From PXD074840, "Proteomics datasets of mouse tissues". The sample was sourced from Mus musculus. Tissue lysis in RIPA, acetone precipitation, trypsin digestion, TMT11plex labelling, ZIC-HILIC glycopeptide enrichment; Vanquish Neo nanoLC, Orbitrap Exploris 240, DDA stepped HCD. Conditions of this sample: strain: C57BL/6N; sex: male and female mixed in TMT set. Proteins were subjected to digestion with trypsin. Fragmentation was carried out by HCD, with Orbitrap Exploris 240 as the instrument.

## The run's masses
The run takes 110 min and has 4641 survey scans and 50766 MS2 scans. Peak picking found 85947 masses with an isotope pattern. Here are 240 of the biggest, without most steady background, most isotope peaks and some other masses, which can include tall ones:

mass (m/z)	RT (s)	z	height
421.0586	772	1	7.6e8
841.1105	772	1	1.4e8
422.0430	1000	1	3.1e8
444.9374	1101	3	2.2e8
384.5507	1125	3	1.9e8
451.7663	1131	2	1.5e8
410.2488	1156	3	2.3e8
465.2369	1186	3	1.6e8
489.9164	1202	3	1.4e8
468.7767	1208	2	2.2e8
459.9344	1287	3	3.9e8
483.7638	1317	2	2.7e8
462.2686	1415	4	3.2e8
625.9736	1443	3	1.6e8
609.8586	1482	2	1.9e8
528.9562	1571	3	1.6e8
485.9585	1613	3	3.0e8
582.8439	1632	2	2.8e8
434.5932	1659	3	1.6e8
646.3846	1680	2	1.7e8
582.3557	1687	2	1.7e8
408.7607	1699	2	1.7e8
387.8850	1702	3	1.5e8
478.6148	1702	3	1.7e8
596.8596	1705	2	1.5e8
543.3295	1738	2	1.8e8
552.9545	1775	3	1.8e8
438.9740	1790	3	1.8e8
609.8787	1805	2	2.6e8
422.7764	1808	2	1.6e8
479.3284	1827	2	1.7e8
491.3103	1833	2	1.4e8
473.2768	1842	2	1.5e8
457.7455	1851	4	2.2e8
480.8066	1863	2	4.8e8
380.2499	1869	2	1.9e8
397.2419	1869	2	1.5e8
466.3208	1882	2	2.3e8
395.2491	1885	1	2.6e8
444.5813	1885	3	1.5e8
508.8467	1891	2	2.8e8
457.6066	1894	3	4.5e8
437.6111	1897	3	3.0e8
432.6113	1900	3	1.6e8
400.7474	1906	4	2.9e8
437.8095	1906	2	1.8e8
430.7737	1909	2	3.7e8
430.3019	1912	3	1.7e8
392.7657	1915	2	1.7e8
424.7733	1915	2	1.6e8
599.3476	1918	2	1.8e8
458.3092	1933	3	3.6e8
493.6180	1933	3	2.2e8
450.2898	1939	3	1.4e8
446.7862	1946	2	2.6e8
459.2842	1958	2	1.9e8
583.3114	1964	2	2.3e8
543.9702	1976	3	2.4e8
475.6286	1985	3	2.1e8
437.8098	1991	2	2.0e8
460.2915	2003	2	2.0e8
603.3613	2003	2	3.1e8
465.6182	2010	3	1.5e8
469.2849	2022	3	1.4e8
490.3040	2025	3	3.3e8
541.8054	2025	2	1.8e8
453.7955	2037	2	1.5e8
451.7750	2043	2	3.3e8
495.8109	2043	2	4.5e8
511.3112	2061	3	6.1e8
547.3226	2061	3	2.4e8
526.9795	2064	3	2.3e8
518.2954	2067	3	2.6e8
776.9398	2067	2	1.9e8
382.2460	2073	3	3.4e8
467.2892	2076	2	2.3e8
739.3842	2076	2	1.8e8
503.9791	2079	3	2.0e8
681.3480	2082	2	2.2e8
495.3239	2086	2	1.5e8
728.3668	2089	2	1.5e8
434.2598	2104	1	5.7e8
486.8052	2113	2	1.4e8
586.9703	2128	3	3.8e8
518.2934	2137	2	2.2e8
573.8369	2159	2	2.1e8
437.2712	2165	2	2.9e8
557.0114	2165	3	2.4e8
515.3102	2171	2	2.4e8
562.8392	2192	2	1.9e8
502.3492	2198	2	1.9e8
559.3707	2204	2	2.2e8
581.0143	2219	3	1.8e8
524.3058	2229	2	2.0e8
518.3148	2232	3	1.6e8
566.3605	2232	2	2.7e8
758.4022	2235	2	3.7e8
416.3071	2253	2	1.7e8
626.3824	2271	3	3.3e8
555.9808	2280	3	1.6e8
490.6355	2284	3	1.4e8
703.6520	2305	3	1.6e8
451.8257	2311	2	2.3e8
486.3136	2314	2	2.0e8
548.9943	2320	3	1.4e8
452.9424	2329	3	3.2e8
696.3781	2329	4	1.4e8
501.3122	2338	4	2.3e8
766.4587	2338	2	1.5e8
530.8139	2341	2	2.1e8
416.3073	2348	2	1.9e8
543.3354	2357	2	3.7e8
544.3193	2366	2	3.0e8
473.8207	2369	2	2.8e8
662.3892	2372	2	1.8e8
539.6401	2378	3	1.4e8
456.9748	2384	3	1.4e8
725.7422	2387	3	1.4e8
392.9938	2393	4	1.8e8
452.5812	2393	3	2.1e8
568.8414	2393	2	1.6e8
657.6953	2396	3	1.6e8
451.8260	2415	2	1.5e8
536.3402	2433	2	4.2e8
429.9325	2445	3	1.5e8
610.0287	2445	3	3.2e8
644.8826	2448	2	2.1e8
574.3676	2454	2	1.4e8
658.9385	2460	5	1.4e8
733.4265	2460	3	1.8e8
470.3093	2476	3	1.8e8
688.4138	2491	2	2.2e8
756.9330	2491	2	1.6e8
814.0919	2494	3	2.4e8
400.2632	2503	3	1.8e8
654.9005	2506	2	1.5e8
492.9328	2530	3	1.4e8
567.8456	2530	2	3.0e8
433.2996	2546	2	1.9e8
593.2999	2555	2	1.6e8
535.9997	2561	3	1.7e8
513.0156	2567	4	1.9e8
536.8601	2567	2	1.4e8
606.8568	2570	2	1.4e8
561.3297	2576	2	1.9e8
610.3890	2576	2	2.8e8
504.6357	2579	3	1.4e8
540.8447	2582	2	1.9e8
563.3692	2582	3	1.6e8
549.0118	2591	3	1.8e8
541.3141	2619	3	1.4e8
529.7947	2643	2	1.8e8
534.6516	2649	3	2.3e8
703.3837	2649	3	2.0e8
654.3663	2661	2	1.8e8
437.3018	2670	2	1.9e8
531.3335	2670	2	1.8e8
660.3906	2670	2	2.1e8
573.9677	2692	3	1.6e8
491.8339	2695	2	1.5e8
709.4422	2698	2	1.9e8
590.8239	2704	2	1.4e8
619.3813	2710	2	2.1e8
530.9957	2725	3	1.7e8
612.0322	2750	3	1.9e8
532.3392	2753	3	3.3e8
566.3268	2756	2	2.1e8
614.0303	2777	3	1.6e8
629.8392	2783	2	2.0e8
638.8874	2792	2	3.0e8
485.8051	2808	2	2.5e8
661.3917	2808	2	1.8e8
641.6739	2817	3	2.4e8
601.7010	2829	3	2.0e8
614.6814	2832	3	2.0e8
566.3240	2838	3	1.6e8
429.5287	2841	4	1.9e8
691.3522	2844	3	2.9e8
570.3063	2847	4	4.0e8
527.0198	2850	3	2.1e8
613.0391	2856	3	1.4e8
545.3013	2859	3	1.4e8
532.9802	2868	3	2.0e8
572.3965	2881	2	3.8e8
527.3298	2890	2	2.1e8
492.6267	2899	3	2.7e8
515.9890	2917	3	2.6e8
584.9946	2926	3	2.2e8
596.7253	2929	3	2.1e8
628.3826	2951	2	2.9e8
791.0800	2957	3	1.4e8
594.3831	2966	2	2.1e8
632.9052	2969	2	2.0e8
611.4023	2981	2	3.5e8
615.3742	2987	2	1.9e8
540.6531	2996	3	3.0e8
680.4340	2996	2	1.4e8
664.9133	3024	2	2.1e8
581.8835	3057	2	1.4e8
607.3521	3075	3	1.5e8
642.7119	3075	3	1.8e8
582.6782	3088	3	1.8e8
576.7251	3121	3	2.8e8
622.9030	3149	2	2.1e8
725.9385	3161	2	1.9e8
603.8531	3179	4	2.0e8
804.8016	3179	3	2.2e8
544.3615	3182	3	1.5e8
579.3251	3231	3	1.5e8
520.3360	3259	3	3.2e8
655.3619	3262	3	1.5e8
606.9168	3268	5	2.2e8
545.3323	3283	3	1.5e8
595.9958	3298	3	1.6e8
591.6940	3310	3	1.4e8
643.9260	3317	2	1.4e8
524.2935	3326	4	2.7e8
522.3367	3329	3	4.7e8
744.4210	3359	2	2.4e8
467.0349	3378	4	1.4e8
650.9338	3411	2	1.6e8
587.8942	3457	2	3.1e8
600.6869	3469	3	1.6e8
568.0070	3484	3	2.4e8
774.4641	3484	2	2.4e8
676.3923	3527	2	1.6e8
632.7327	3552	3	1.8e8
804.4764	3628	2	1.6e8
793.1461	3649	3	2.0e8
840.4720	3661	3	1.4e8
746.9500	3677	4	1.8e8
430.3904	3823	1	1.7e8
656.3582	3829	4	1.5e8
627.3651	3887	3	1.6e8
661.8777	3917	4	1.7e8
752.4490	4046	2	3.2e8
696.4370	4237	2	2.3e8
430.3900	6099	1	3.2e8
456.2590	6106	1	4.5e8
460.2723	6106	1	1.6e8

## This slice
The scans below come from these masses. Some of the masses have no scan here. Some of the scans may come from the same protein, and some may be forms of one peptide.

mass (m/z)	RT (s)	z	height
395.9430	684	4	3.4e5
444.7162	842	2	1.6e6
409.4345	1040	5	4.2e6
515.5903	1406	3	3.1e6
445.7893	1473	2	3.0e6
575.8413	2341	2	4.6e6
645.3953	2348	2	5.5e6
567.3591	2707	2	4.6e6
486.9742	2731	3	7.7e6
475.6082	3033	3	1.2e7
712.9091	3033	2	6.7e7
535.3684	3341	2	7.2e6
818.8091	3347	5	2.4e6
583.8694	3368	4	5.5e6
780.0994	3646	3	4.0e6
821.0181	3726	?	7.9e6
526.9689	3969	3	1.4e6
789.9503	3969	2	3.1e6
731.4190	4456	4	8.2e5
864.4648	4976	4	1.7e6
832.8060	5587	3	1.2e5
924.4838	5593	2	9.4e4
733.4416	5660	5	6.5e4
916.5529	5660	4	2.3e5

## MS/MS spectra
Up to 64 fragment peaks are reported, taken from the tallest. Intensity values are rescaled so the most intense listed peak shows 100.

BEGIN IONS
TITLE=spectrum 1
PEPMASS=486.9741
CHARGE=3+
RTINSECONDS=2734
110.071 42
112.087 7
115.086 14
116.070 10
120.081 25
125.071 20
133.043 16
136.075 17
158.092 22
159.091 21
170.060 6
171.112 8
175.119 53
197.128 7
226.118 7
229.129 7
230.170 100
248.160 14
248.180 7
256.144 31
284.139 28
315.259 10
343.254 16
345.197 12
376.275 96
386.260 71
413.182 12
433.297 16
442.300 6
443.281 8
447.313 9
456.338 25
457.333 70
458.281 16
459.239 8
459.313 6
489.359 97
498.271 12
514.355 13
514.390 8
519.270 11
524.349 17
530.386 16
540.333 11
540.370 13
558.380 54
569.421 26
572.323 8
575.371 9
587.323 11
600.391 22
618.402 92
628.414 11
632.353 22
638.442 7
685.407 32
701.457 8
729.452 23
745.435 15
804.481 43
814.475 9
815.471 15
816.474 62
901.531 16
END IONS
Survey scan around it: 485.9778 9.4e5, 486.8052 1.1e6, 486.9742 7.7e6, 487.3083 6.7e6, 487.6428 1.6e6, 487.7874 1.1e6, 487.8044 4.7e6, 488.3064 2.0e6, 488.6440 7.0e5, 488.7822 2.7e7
Ion assignments: 230.170 = intact tag | 489.359 = y2 | 376.275 = y1 | 618.402 = y3 | 457.333 = b2 | 558.380 = b3 | 804.481 = y4 | 600.391 = y3-H2O | 159.091 = W immonium | 901.531 = y5 | 530.386 = a3 | 540.370 = b3-H2O | 413.182 = internal PWE
Assignment: VK[+229.1629]TPWELK[+229.1629], high
Source protein: ATP synthase F(0) complex subunit 8 (Mtatp8, P03930)

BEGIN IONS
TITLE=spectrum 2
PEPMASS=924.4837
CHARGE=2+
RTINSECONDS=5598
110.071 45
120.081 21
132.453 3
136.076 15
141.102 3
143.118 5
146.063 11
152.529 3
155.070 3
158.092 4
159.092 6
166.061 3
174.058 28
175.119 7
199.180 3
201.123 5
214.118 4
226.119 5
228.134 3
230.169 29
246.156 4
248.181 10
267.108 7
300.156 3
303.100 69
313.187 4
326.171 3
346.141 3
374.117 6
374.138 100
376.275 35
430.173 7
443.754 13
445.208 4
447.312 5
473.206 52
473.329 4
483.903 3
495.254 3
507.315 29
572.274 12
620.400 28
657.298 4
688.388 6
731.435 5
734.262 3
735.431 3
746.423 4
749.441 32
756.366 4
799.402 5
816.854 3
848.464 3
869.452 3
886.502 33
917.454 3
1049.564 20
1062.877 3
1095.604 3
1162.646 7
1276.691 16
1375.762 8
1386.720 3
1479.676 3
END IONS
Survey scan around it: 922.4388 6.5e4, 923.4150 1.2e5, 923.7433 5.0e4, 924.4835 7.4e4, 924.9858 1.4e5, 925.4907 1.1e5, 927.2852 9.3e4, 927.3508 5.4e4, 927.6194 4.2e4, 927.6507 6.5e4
Ion assignments: 374.138 = b3 | 303.100 = b2 | 473.206 = b4 | 110.071 = H immonium | 376.275 = y1 | 886.502 = y5 | 749.441 = y4 | 507.315 = y2 | 230.169 = intact tag | 174.058 = b1 | 620.400 = y3 | 1049.564 = y6 | 1276.691 = y8 | 136.076 = Y immonium | 572.274 = b5 | 146.063 = a1 | 1375.762 = y9 | 1162.646 = y7 | 430.173 = internal YHE | 267.108 = internal HE | 688.388 = y9(2+) | 799.402 = b7 | 731.435 = y4-H2O | 214.118 = internal VN | 313.187 = internal VVN | 445.208 = a4 | 346.141 = a3 | 300.156 = internal EAV | 228.134 = internal NL
Assignment: [+42.0106]-MEAVVNLYHELMK[+229.1629], high
Source protein: Very long chain fatty acid elongase 1 (Elovl1, Q9JLJ5)

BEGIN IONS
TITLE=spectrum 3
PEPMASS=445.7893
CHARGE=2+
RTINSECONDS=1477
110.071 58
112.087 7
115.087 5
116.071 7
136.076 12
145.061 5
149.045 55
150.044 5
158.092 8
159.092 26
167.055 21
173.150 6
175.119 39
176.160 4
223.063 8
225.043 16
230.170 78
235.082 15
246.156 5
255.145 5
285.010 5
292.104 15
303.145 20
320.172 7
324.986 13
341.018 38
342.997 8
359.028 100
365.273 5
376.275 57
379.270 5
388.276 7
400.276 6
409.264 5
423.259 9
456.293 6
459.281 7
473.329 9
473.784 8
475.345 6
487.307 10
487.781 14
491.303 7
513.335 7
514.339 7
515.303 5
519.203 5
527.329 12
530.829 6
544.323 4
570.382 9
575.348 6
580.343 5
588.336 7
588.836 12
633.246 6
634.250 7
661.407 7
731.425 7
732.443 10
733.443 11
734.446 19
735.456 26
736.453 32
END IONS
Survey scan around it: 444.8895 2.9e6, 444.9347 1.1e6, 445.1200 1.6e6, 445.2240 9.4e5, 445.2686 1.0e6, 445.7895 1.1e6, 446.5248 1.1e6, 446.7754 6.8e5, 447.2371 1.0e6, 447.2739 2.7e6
Ion assignments: no ion series assigned
Assignment: no confident match

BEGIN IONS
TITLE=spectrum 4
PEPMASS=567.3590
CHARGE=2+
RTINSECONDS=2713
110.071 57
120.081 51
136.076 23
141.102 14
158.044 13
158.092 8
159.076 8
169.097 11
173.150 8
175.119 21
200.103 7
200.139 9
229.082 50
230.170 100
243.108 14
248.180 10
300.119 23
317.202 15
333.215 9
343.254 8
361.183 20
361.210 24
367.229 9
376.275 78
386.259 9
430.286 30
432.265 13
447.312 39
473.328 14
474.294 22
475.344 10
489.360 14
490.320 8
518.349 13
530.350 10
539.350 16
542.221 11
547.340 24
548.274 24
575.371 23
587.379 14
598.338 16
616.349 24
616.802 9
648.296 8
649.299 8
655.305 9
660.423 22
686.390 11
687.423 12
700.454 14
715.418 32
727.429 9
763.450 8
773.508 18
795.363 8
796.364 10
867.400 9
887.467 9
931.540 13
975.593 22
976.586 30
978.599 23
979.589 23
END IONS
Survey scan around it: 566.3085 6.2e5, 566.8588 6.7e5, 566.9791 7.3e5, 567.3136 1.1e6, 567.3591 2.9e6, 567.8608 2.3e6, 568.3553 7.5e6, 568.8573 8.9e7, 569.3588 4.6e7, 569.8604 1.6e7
Ion assignments: 230.170 = intact tag | 376.275 = y1 | 361.210 = b1 | 660.423 = y5 | 474.294 = b2 | 773.508 = y6 | 333.215 = a1
Assignment: [+229.1629]-MLGGLGK[+229.1629], medium
Source protein: Protein FAM25A (Fam25a, Q8CF02), if the peptide is right

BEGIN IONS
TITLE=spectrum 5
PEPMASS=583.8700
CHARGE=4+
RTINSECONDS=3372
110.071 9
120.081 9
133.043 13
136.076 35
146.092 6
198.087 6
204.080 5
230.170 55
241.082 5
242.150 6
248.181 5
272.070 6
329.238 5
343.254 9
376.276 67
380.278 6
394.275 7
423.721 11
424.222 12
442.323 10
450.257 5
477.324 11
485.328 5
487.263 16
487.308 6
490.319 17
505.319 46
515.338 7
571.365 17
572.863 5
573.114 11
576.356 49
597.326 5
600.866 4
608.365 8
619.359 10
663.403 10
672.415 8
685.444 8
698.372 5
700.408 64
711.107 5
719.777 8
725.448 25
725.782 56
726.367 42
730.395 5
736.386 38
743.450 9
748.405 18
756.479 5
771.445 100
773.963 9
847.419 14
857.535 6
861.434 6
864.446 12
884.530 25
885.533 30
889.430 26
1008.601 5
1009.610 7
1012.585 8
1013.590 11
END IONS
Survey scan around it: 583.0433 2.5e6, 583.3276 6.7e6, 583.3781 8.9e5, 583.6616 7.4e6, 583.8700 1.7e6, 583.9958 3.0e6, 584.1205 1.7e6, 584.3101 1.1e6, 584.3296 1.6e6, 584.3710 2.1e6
Ion assignments: 376.276 = y1 | 230.170 = intact tag | 477.324 = y2 | 663.403 = y3 | 394.275 = b3(2+) | 329.238 = b1
Assignment: [+229.1629]-VK[+229.1629]TPWELK[+229.1629]WTK[+229.1629], fairly high
Source protein: ATP synthase F(0) complex subunit 8 (Mtatp8, P03930)
Probably mixed in: [+229.1629]-LVEEAIQC[+57.0215]AEK[+229.1629], 3+, precursor 583.33. Ions: 442.323 = b2 | 505.319 = y2 | 571.365 = b3 | 576.356 = y3 | 700.408 = b4 | 736.386 = y4 | 771.445 = b5 | 864.446 = y5 | 884.530 = b6 | 1012.585 = b7

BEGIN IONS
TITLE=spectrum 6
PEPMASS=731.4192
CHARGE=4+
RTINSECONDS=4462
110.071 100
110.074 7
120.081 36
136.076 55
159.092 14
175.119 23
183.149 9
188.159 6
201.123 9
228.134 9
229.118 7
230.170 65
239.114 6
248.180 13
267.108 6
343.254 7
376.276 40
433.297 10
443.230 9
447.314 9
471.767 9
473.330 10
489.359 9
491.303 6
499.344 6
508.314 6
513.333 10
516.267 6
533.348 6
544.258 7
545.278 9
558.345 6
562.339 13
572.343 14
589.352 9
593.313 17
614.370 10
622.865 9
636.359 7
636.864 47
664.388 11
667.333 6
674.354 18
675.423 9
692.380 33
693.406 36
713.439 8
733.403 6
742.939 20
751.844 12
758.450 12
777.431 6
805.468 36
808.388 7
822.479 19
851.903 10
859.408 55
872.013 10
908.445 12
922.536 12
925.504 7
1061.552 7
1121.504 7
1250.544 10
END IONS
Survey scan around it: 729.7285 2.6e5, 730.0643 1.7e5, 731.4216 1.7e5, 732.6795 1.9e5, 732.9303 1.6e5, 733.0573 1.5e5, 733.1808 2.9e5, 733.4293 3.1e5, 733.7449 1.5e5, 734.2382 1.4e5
Ion assignments: 230.170 = intact tag | 136.076 = Y immonium | 376.276 = y1 | 120.081 = F immonium | 822.479 = b12(2+) | 562.339 = y3 | 758.450 = b11(2+) | 664.388 = b9-H2O(2+) | 872.013 = b13(2+) | 675.423 = y4 | 589.352 = b7(2+) | 491.303 = y2
Assignment: [+229.1629]-GFGDLK[+229.1629]TPAGLQVLNDYLADK[+229.1629], fairly high
Source protein: Elongation factor 1-beta (Eef1b, O70251)

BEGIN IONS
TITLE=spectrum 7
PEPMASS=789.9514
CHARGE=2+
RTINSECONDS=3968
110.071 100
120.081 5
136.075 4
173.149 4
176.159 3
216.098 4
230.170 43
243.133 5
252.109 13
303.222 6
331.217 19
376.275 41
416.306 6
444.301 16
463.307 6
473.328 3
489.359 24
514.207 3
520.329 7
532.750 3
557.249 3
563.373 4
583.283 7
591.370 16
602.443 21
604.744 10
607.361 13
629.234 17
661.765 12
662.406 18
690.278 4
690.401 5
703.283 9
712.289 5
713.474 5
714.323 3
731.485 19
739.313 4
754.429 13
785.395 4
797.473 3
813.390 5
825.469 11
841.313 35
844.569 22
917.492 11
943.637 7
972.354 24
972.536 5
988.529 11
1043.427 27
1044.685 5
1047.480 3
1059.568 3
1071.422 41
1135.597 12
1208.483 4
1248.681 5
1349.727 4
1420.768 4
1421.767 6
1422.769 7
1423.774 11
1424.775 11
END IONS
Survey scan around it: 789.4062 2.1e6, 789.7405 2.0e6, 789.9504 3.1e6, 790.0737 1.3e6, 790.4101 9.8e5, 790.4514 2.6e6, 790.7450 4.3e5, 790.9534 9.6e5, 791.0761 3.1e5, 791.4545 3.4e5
Ion assignments: 230.170 = intact tag | 376.275 = y1 | 331.217 = b1 | 662.406 = b4 | 591.370 = b3 | 444.301 = b2 | 607.361 = y4 | 754.429 = y5 | 1135.597 = y8 | 917.492 = y6 | 825.469 = b5 | 988.529 = y7 | 520.329 = y3 | 416.306 = a2 | 463.307 = y2 | 303.222 = a1 | 120.081 = F immonium | 972.536 = b6 | 1248.681 = y9 | 136.075 = Y immonium | 563.373 = a3 | 1059.568 = b7 | 797.473 = a5
Assignment: [+229.1629]-TIFAYFSGSK[+229.1629], high
Source protein: Thioredoxin domain-containing protein 17 (Txndc17, Q9CQM5)

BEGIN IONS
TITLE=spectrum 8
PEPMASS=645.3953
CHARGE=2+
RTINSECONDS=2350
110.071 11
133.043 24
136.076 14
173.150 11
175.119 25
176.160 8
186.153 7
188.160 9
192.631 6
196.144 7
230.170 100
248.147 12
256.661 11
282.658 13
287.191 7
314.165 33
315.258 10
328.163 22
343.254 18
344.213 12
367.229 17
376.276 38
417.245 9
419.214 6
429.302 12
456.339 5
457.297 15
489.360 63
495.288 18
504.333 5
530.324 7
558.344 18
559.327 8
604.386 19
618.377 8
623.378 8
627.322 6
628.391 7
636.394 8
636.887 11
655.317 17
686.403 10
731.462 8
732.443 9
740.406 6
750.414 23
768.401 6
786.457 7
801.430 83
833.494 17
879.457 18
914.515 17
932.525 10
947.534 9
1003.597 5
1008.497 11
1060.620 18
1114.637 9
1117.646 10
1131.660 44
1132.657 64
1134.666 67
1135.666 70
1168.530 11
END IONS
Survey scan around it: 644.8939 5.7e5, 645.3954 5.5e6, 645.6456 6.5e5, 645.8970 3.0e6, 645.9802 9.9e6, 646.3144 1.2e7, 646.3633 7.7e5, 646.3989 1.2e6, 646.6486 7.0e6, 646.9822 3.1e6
Ion assignments: 230.170 = intact tag | 801.430 = b6 | 489.360 = y2 | 376.276 = y1 | 604.386 = y3 | 558.344 = b4 | 914.515 = b7 | 833.494 = y5 | 457.297 = b3 | 429.302 = a3 | 344.213 = b2 | 636.887 = prec-NH3(2+) | 686.403 = b5 | 732.443 = y4 | 636.394 = prec-H2O(2+) | 287.191 = b1 | 1003.597 = y7
Assignment: [+229.1629]-GGLTQDLK[+229.1629], high
Source protein: Cytochrome c oxidase assembly factor 7 (Coa7, Q921H9)
Probably mixed in: [+229.1629]-HQC[+57.0215]LC[+57.0215]EEGYILER, 3+, precursor 645.98. Ions: 175.119 = y1 | 417.245 = y3 | 495.288 = b2 | 655.317 = b3 | 750.414 = y6 | 768.401 = b4 | 879.457 = y7 | 1008.497 = y8 | 1168.530 = y9

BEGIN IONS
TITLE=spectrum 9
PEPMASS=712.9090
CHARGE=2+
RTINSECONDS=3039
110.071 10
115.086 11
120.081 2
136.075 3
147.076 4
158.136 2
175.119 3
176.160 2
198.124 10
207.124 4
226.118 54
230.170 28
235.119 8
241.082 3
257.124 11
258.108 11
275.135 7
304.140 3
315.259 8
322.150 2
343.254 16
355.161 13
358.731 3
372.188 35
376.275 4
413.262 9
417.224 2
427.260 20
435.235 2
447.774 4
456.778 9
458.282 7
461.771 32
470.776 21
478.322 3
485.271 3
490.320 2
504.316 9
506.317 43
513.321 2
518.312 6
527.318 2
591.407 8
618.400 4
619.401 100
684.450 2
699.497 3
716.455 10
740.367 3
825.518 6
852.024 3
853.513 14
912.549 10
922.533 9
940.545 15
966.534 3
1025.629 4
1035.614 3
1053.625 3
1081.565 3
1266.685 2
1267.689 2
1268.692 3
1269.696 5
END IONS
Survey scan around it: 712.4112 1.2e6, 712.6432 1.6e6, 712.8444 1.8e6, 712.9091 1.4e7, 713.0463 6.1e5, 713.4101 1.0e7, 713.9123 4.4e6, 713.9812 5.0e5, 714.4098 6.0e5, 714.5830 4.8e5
Ion assignments: 619.401 = b3 | 226.118 = internal PQ | 506.317 = b2 | 372.188 = y3 | 461.771 = b6-H2O(2+) | 230.170 = intact tag | 470.776 = b6(2+) | 427.260 = b5(2+) | 343.254 = b1 | 940.545 = b6 | 853.513 = b5 | 355.161 = y3-NH3 | 258.108 = y2-NH3 | 257.124 = y2-H2O | 198.124 = internal PQ-CO | 912.549 = a6 | 110.071 = H immonium | 716.455 = b4 | 922.533 = b6-H2O | 591.407 = a3 | 235.119 = internal PH | 315.259 = a1 | 275.135 = y2 | 825.518 = a5 | 518.312 = b7-H2O(2+) | 207.124 = internal PH-CO | 1025.629 = a7 | 147.076 = y1 | 1035.614 = b7-H2O | 304.140 = internal PHS-H2O | 1053.625 = b7 | 136.075 = Y immonium | 478.322 = a2 | 485.271 = y4 | 322.150 = internal PHS | 527.318 = b7(2+) | 435.235 = internal LPHS
Assignment: [+229.1629]-IYLPHSLPQQ, high
Source protein: ATP synthase F(0) complex subunit 8 (Mtatp8, P03930)
Probably mixed in: [+229.1629]-IDIIPNPQER, 2+, precursor 712.41. Ions: 175.119 = y1 | 458.282 = b2 | 684.450 = b4 | 740.367 = y6 | 966.534 = y8 | 1081.565 = y9

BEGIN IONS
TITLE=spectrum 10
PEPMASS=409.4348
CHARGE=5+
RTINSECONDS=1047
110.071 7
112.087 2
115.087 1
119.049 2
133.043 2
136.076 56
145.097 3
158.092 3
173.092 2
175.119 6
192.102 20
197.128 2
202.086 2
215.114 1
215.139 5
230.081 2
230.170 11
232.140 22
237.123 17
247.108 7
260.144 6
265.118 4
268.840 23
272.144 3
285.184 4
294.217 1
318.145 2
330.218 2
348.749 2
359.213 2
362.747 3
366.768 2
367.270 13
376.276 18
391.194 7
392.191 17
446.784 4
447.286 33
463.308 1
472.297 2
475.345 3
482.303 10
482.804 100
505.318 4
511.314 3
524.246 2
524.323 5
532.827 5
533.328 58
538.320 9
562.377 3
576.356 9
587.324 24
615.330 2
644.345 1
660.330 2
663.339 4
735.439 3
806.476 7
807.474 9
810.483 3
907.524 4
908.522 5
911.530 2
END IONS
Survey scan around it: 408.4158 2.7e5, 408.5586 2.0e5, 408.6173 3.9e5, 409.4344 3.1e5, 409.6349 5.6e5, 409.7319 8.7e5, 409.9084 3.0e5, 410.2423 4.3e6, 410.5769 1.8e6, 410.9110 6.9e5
Ion assignments: 230.170 = intact tag | 110.071 = H immonium | 175.119 = y1 | 285.184 = b3(3+) | 158.092 = y1-NH3 | 362.747 = b2(2+) | 660.330 = y9(2+) | 112.087 = R-NH3 immonium | 294.217 = b1(2+)
Assignment: [+229.1629]-K[+229.1629]HEEEEAK[+229.1629]AER, fairly high
Source protein: Proteasome subunit alpha type-4 (Psma4, Q9R1P0)

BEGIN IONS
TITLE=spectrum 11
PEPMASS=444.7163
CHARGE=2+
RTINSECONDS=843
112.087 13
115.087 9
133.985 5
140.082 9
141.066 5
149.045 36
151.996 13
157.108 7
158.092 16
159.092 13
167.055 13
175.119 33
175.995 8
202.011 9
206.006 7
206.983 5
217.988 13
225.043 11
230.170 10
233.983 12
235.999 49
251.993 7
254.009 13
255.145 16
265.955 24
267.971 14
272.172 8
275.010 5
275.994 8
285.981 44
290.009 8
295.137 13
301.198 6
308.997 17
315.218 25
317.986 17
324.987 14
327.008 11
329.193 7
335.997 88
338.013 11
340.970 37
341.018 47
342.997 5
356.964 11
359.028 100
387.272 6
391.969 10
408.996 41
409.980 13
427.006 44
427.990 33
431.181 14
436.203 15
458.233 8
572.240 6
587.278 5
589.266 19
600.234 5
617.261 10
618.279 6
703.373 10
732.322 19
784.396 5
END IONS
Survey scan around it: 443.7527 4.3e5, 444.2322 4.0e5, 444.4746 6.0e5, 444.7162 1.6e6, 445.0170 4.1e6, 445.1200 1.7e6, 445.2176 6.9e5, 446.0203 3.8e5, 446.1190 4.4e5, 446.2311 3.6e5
Ion assignments: no ion series assigned
Assignment: none found

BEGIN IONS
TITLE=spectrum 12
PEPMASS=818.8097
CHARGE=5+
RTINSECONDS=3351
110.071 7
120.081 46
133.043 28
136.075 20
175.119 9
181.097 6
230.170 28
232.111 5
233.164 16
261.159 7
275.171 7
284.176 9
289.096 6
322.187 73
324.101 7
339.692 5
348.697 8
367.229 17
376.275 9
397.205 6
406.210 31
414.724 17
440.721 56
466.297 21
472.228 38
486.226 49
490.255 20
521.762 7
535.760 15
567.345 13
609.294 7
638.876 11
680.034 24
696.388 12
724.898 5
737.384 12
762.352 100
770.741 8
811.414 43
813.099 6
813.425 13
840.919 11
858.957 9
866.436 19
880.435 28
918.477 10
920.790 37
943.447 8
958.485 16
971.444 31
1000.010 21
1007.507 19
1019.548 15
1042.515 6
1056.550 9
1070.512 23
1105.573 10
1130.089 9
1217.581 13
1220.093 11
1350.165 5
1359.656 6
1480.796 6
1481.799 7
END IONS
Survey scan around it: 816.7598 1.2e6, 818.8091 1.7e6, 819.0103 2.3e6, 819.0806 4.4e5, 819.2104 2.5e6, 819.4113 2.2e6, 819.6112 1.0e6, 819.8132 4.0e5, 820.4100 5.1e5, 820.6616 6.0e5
Ion assignments: 762.352 = y6 | 322.187 = y2 | 486.226 = b6(2+) | 120.081 = F immonium | 811.414 = b5 | 920.790 = y18(3+) | 971.444 = b6 | 406.210 = b5(2+) | 133.043 = C(cam) immonium | 230.170 = intact tag | 680.034 = y12(3+) | 1070.512 = b7 | 466.297 = b2 | 136.075 = Y immonium | 1007.507 = y20(3+) | 866.436 = y17(3+) | 367.229 = b1 | 233.164 = internal FI-CO | 958.485 = y19(3+) | 1019.548 = y12(2+) | 535.760 = b7(2+) | 1217.581 = b8 | 567.345 = b3 | 737.384 = y14(3+) | 696.388 = b4 | 840.919 = y11(2+) | 1105.573 = y14(2+) | 175.119 = y1 | 284.176 = b3(2+) | 348.697 = b4(2+) | 943.447 = a6 | 261.159 = internal FI | 609.294 = b8(2+) | 275.171 = b3-H2O(2+) | 324.101 = internal YC[+57.0215] | 110.071 = H immonium | 813.099 = y16(3+) | 289.096 = internal C[+57.0215]Q | 1042.515 = a7 | 397.205 = b5-H2O(2+) | 339.692 = b4-H2O(2+)
Assignment: [+229.1629]-HVTEDC[+57.0215]VFIYC[+57.0215]QVGDK[+229.1629]PYWK[+229.1629]DPNNDFR, high
Source protein: Thioredoxin domain-containing protein 17 (Txndc17, Q9CQM5)

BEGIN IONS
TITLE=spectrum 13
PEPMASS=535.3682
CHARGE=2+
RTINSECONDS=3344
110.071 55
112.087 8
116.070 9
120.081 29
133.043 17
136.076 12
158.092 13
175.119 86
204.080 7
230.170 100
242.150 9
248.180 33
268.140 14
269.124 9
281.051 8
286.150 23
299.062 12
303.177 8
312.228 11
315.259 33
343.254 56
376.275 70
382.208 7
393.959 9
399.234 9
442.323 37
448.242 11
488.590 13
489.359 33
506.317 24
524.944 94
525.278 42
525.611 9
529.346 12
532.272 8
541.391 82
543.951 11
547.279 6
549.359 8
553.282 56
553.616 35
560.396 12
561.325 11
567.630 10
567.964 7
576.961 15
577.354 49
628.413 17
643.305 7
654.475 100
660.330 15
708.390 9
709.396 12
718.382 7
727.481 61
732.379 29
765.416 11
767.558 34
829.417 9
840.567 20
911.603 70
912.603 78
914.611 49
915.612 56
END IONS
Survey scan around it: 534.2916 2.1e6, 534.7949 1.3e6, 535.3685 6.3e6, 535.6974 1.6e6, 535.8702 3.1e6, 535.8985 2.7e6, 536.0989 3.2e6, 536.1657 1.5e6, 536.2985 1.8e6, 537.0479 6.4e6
Ion assignments: 654.475 = b4 | 230.170 = intact tag | 175.119 = y1 | 541.391 = b3 | 727.481 = y6 | 343.254 = b1 | 442.323 = b2 | 767.558 = b5 | 315.259 = a1 | 286.150 = y2-NH3 | 628.413 = y5 | 158.092 = y1-NH3 | 529.346 = y4 | 312.228 = internal VVL | 399.234 = y3-NH3 | 303.177 = y2 | 112.087 = R-NH3 immonium
Assignment: [+229.1629]-IVVLLQR, high
Source protein: Proteasome activator complex subunit 1 (Psme1, P97371)

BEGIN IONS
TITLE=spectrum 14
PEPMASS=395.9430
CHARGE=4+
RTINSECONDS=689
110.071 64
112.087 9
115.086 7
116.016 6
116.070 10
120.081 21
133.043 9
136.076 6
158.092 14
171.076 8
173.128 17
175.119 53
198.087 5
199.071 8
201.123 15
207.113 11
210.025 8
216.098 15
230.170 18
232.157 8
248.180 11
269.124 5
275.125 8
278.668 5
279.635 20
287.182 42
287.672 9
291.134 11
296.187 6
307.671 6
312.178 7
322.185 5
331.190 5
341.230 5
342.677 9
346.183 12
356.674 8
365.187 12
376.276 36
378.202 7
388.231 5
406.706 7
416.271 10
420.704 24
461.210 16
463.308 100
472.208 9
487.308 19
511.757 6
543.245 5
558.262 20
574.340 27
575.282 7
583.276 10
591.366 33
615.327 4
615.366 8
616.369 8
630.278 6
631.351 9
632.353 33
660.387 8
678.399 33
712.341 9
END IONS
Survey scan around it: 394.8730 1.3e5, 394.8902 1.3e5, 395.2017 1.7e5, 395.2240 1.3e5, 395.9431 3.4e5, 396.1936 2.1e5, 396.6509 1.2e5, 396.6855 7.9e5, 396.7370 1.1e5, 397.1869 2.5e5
Ion assignments: no ion series assigned
Assignment: no peptide assigned

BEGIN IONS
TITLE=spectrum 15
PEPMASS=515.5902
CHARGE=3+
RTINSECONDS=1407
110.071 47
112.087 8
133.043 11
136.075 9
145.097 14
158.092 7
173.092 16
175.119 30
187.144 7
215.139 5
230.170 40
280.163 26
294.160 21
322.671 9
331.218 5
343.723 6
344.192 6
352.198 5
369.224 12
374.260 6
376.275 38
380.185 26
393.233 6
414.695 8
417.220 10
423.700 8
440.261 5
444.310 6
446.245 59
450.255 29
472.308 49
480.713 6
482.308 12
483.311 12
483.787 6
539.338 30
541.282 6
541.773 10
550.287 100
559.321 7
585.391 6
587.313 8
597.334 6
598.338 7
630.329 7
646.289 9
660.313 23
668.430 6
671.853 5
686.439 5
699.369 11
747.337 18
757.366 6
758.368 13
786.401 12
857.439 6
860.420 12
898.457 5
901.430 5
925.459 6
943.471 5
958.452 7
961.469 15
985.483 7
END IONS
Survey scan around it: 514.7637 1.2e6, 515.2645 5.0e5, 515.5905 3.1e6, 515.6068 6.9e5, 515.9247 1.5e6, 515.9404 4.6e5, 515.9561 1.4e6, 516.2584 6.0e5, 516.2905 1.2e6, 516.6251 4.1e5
Ion assignments: 110.071 = H immonium | 230.170 = intact tag | 376.275 = y1 | 539.338 = y2 | 450.255 = b2 | 380.185 = b5(2+) | 294.160 = b3(2+) | 786.401 = y4 | 699.369 = y3 | 133.043 = C(cam) immonium | 322.671 = b4(2+) | 136.075 = Y immonium | 414.695 = b6-H2O(2+) | 587.313 = b3 | 423.700 = b6(2+) | 559.321 = a3 | 958.452 = y6 | 393.233 = b1 | 901.430 = y5
Assignment: [+229.1629]-YGHGDSC[+57.0215]YK[+229.1629], high
Source protein: Cytochrome c oxidase assembly factor 7 (Coa7, Q921H9)

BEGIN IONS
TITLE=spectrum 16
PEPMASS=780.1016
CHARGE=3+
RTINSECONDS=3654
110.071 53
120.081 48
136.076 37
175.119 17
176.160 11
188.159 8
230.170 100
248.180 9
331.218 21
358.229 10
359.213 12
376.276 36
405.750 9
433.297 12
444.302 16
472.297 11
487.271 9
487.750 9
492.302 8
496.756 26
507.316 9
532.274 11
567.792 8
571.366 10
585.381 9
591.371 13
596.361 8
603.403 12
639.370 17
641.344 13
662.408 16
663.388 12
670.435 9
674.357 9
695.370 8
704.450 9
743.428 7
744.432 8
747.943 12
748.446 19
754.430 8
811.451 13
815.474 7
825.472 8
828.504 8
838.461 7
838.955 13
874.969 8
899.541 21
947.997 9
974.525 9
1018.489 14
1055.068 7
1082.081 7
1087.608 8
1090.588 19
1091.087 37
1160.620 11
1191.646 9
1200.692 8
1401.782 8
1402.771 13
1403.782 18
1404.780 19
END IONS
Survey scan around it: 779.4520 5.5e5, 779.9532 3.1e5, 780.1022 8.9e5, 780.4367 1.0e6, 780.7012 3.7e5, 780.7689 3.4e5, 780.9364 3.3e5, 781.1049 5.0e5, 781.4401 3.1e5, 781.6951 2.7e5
Compared with scan 7, this peptide measures about 759.39 Da heavier. The peaks in common include that scan's b1, b2, b3, b4, b5 and y1.
Ion assignments: 230.170 = intact tag | 120.081 = F immonium | 136.076 = Y immonium | 376.276 = y1 | 331.218 = b1 | 444.302 = b2 | 662.408 = b4 | 591.371 = b3 | 838.955 = y11(2+) | 433.297 = y2 | 663.388 = y4 | 947.997 = y13(2+) | 825.472 = b5 | 838.461 = b11(2+)
Assignment: [+229.1629]-TIFAYFSGSK[+229.1629]DTEGK[+229.1629], high
Source protein: Thioredoxin domain-containing protein 17 (Txndc17, Q9CQM5)

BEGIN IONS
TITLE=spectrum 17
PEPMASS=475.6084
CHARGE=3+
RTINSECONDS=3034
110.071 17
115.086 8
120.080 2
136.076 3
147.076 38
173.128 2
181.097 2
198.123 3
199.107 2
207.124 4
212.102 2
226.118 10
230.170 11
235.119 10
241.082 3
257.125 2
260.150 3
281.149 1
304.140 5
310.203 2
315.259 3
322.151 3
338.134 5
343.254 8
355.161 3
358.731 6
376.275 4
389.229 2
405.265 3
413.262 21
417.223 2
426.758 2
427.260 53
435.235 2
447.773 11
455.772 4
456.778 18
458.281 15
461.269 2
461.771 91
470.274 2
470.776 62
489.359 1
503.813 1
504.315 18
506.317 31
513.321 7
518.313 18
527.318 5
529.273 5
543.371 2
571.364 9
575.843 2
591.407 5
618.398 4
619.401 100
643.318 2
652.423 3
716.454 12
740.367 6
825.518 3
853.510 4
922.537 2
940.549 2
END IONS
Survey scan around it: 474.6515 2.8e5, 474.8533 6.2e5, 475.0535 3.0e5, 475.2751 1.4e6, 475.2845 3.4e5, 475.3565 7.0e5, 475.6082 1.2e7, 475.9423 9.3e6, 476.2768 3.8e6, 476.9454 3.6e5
The same neutral mass as scan 9, in a different charge state and at about the same time. The peaks in common include scan 9's b3, b4, b5, b5(2+), b6, b6(2+), b7(2+) and y1.
Ion assignments: 619.401 = b3 | 461.771 = b6-H2O(2+) | 470.776 = b6(2+) | 427.260 = b5(2+) | 147.076 = y1 | 506.317 = b2 | 518.313 = b7-H2O(2+) | 110.071 = H immonium | 716.454 = b4 | 230.170 = intact tag | 235.119 = internal PH | 226.118 = internal PQ | 343.254 = b1 | 527.318 = b7(2+) | 591.407 = a3 | 304.140 = internal PHS-H2O | 207.124 = internal PH-CO | 853.510 = b5 | 355.161 = y3-NH3 | 136.076 = Y immonium | 322.151 = internal PHS | 825.518 = a5 | 198.123 = internal PQ-CO | 315.259 = a1 | 575.843 = b8(2+) | 940.549 = b6 | 922.537 = b6-H2O | 257.125 = y2-H2O | 435.235 = internal LPHS
Assignment: [+229.1629]-IYLPHSLPQQ, high
Source protein: ATP synthase F(0) complex subunit 8 (Mtatp8, P03930)

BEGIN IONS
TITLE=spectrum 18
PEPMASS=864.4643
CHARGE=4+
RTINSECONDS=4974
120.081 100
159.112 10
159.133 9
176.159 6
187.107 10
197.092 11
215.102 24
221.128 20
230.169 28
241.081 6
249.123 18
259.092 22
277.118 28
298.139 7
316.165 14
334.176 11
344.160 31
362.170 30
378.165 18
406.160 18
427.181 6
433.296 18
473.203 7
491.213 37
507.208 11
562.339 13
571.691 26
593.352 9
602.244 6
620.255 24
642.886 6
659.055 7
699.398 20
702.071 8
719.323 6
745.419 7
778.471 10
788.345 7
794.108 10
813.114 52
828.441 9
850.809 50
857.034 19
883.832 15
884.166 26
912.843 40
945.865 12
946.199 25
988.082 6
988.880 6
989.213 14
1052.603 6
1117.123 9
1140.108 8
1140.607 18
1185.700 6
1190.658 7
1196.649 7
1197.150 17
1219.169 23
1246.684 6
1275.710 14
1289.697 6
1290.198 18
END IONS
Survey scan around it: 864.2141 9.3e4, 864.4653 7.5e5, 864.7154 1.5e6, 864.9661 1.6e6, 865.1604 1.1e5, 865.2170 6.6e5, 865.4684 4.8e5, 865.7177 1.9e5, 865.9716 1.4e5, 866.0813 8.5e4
Ion assignments: 120.081 = F immonium | 813.114 = y15(3+) | 850.809 = y16(3+) | 912.843 = y18(3+) | 491.213 = b4 | 344.160 = b3-H2O | 362.170 = b3 | 277.118 = internal FE | 230.169 = intact tag | 571.691 = y9(3+) | 884.166 = y17(3+) isotope | 946.199 = y19(3+) isotope | 215.102 = b2 | 620.255 = b5 | 1219.169 = y15(2+) | 259.092 = internal EE | 221.128 = internal TF-CO | 699.398 = y4 | 857.034 = y9(2+) | 433.296 = y2 | 378.165 = internal TFE | 249.123 = internal TF | 406.160 = internal FEE | 883.832 = y17(3+) | 989.213 = y20(3+) isotope | 1275.710 = y16(2+) | 562.339 = y3 | 945.865 = y19(3+) | 197.092 = b2-H2O | 334.176 = a3 | 507.208 = internal TFEE | 187.107 = a2 | 794.108 = y14(3+) | 1117.123 = y13(2+) | 593.352 = y6(2+) | 828.441 = y5 | 702.071 = y12(3+) | 473.203 = b4-H2O | 788.345 = b7-H2O | 659.055 = y11(3+) | 1190.658 = y14(2+) | 602.244 = b5-H2O | 241.081 = internal EE-H2O | 1185.700 = y6 | 1052.603 = y12(2+) | 642.886 = y7(2+) | 719.323 = b6 | 988.880 = y20(3+) | 988.082 = y11(2+)
Assignment: [+42.0106]-ATFEEVSVLGFEEFDK[+229.1629]AVK[+229.1629]EHEGK[+229.1629], high
Source protein: Thioredoxin domain-containing protein 17 (Txndc17, Q9CQM5)

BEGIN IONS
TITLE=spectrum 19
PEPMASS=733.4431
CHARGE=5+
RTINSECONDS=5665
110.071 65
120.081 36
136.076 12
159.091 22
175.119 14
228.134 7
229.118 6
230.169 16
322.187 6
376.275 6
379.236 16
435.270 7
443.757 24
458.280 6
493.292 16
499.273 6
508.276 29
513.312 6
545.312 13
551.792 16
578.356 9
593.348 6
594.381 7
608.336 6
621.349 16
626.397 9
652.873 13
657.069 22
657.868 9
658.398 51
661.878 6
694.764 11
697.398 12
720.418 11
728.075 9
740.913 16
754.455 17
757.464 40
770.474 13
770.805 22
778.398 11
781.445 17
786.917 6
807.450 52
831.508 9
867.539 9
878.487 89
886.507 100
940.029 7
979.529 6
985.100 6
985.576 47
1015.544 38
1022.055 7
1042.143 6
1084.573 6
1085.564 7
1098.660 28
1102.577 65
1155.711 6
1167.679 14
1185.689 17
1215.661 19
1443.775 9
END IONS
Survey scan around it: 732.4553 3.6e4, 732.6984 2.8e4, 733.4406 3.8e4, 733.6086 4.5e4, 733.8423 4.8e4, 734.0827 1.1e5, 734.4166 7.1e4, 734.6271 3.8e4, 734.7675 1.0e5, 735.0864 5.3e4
Ion assignments: 1098.660 = b13(2+) | 770.805 = b14(3+) isotope | 657.069 = b11(3+) | 159.091 = W immonium | 754.455 = y6 | 230.169 = intact tag | 175.119 = y1 | 770.474 = b14(3+) | 694.764 = b12(3+) | 867.539 = y7 | 626.397 = y5 | 985.100 = b11(2+) | 513.312 = y4
Assignment: [+229.1629]-LK[+229.1629]PEIK[+229.1629]DVTEQLNLVTTWLQLQIPR, fairly high
Source protein: Proteasome activator complex subunit 1 (Psme1, P97371)

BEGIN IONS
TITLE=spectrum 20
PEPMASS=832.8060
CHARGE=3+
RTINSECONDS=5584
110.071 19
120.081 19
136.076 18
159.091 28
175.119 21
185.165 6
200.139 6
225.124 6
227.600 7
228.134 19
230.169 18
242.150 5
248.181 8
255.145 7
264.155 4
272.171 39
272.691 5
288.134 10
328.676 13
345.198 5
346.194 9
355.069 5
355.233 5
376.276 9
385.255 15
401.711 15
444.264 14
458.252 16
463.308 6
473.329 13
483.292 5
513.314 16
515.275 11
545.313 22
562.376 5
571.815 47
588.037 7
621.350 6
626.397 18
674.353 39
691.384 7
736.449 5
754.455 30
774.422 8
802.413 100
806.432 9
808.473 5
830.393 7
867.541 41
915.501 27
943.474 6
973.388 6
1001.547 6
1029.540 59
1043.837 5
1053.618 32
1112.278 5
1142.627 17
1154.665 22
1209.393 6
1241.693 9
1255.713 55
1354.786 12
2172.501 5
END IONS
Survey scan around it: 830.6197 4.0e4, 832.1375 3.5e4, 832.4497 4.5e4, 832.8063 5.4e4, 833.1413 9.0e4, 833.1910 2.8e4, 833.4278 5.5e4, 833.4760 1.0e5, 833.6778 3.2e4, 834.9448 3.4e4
Compared with scan 19, this peptide measures about 1166.78 Da lighter. Recurring here: that scan's y1, y4, y5, y6 and y7.
Ion assignments: 802.413 = b5 | 1029.540 = b7 | 1255.713 = y10 | 867.541 = y7 | 674.353 = b4 | 272.171 = y2 | 1053.618 = y8 | 754.455 = y6 | 159.091 = W immonium | 915.501 = b6 | 545.313 = b3 | 1154.665 = y9 | 175.119 = y1 | 228.134 = internal LN | 230.169 = intact tag | 626.397 = y5 | 1142.627 = b8 | 513.314 = y4 | 385.255 = y3 | 444.264 = b2 | 1354.786 = y11 | 288.134 = internal TW | 1241.693 = b9 | 774.422 = a5 | 255.145 = y2-NH3 | 1001.547 = a7 | 200.139 = internal LN-CO | 483.292 = internal LQLQ | 345.198 = b1 | 355.233 = internal LQL | 242.150 = internal QL
Assignment: [+229.1629]-DVTEQLNLVTTWLQLQIPR, high
Source protein: Proteasome activator complex subunit 1 (Psme1, P97371)

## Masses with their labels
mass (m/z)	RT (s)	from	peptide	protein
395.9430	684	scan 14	unassigned	-
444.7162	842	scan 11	unassigned	-
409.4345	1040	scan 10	[+229.1629]-K[+229.1629]HEEEEAK[+229.1629]AER	Psma4
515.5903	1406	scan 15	[+229.1629]-YGHGDSC[+57.0215]YK[+229.1629]	Coa7
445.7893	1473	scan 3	unassigned	-
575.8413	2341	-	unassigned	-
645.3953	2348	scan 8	[+229.1629]-GGLTQDLK[+229.1629]	Coa7
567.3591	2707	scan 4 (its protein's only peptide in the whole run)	[+229.1629]-MLGGLGK[+229.1629] (uncertain)	Fam25a, if the peptide is right (rests on one peptide)
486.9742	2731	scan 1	VK[+229.1629]TPWELK[+229.1629]	Mtatp8
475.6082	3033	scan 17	[+229.1629]-IYLPHSLPQQ	Mtatp8
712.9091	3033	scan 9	[+229.1629]-IYLPHSLPQQ	Mtatp8
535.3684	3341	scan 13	[+229.1629]-IVVLLQR	Psme1
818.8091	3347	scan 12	[+229.1629]-HVTEDC[+57.0215]VFIYC[+57.0215]QVGDK[+229.1629]PYWK[+229.1629]DPNNDFR	Txndc17
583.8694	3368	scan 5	[+229.1629]-VK[+229.1629]TPWELK[+229.1629]WTK[+229.1629]	Mtatp8
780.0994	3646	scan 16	[+229.1629]-TIFAYFSGSK[+229.1629]DTEGK[+229.1629]	Txndc17
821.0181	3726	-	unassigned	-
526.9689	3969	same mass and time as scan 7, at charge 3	[+229.1629]-TIFAYFSGSK[+229.1629]	Txndc17
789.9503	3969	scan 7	[+229.1629]-TIFAYFSGSK[+229.1629]	Txndc17
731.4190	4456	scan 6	[+229.1629]-GFGDLK[+229.1629]TPAGLQVLNDYLADK[+229.1629]	Eef1b
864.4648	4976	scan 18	[+42.0106]-ATFEEVSVLGFEEFDK[+229.1629]AVK[+229.1629]EHEGK[+229.1629]	Txndc17
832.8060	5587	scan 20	[+229.1629]-DVTEQLNLVTTWLQLQIPR	Psme1
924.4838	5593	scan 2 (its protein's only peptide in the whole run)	[+42.0106]-MEAVVNLYHELMK[+229.1629]	Elovl1 (rests on one peptide)
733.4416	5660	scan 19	[+229.1629]-LK[+229.1629]PEIK[+229.1629]DVTEQLNLVTTWLQLQIPR	Psme1
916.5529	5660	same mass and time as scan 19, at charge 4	[+229.1629]-LK[+229.1629]PEIK[+229.1629]DVTEQLNLVTTWLQLQIPR	Psme1

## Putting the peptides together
- Scans 1, 5, 9 and 17: 3 peptides of ATP synthase F(0) complex subunit 8 (Mtatp8, P03930). These scans cover residues 47-67 of its 67 residues.
- Scans 7, 12, 16 and 18: 4 peptides of Thioredoxin domain-containing protein 17 (Txndc17, Q9CQM5). These scans cover residues 2-40 and 59-85 of its 123 residues.
- Scans 8 and 15: 2 peptides of Cytochrome c oxidase assembly factor 7 (Coa7, Q921H9). These scans cover residues 65-73 and 83-90 of its 231 residues.
- Scans 13, 19 and 20: 3 peptides of Proteasome activator complex subunit 1 (Psme1, P97371). These scans cover residues 110-141 of its 249 residues.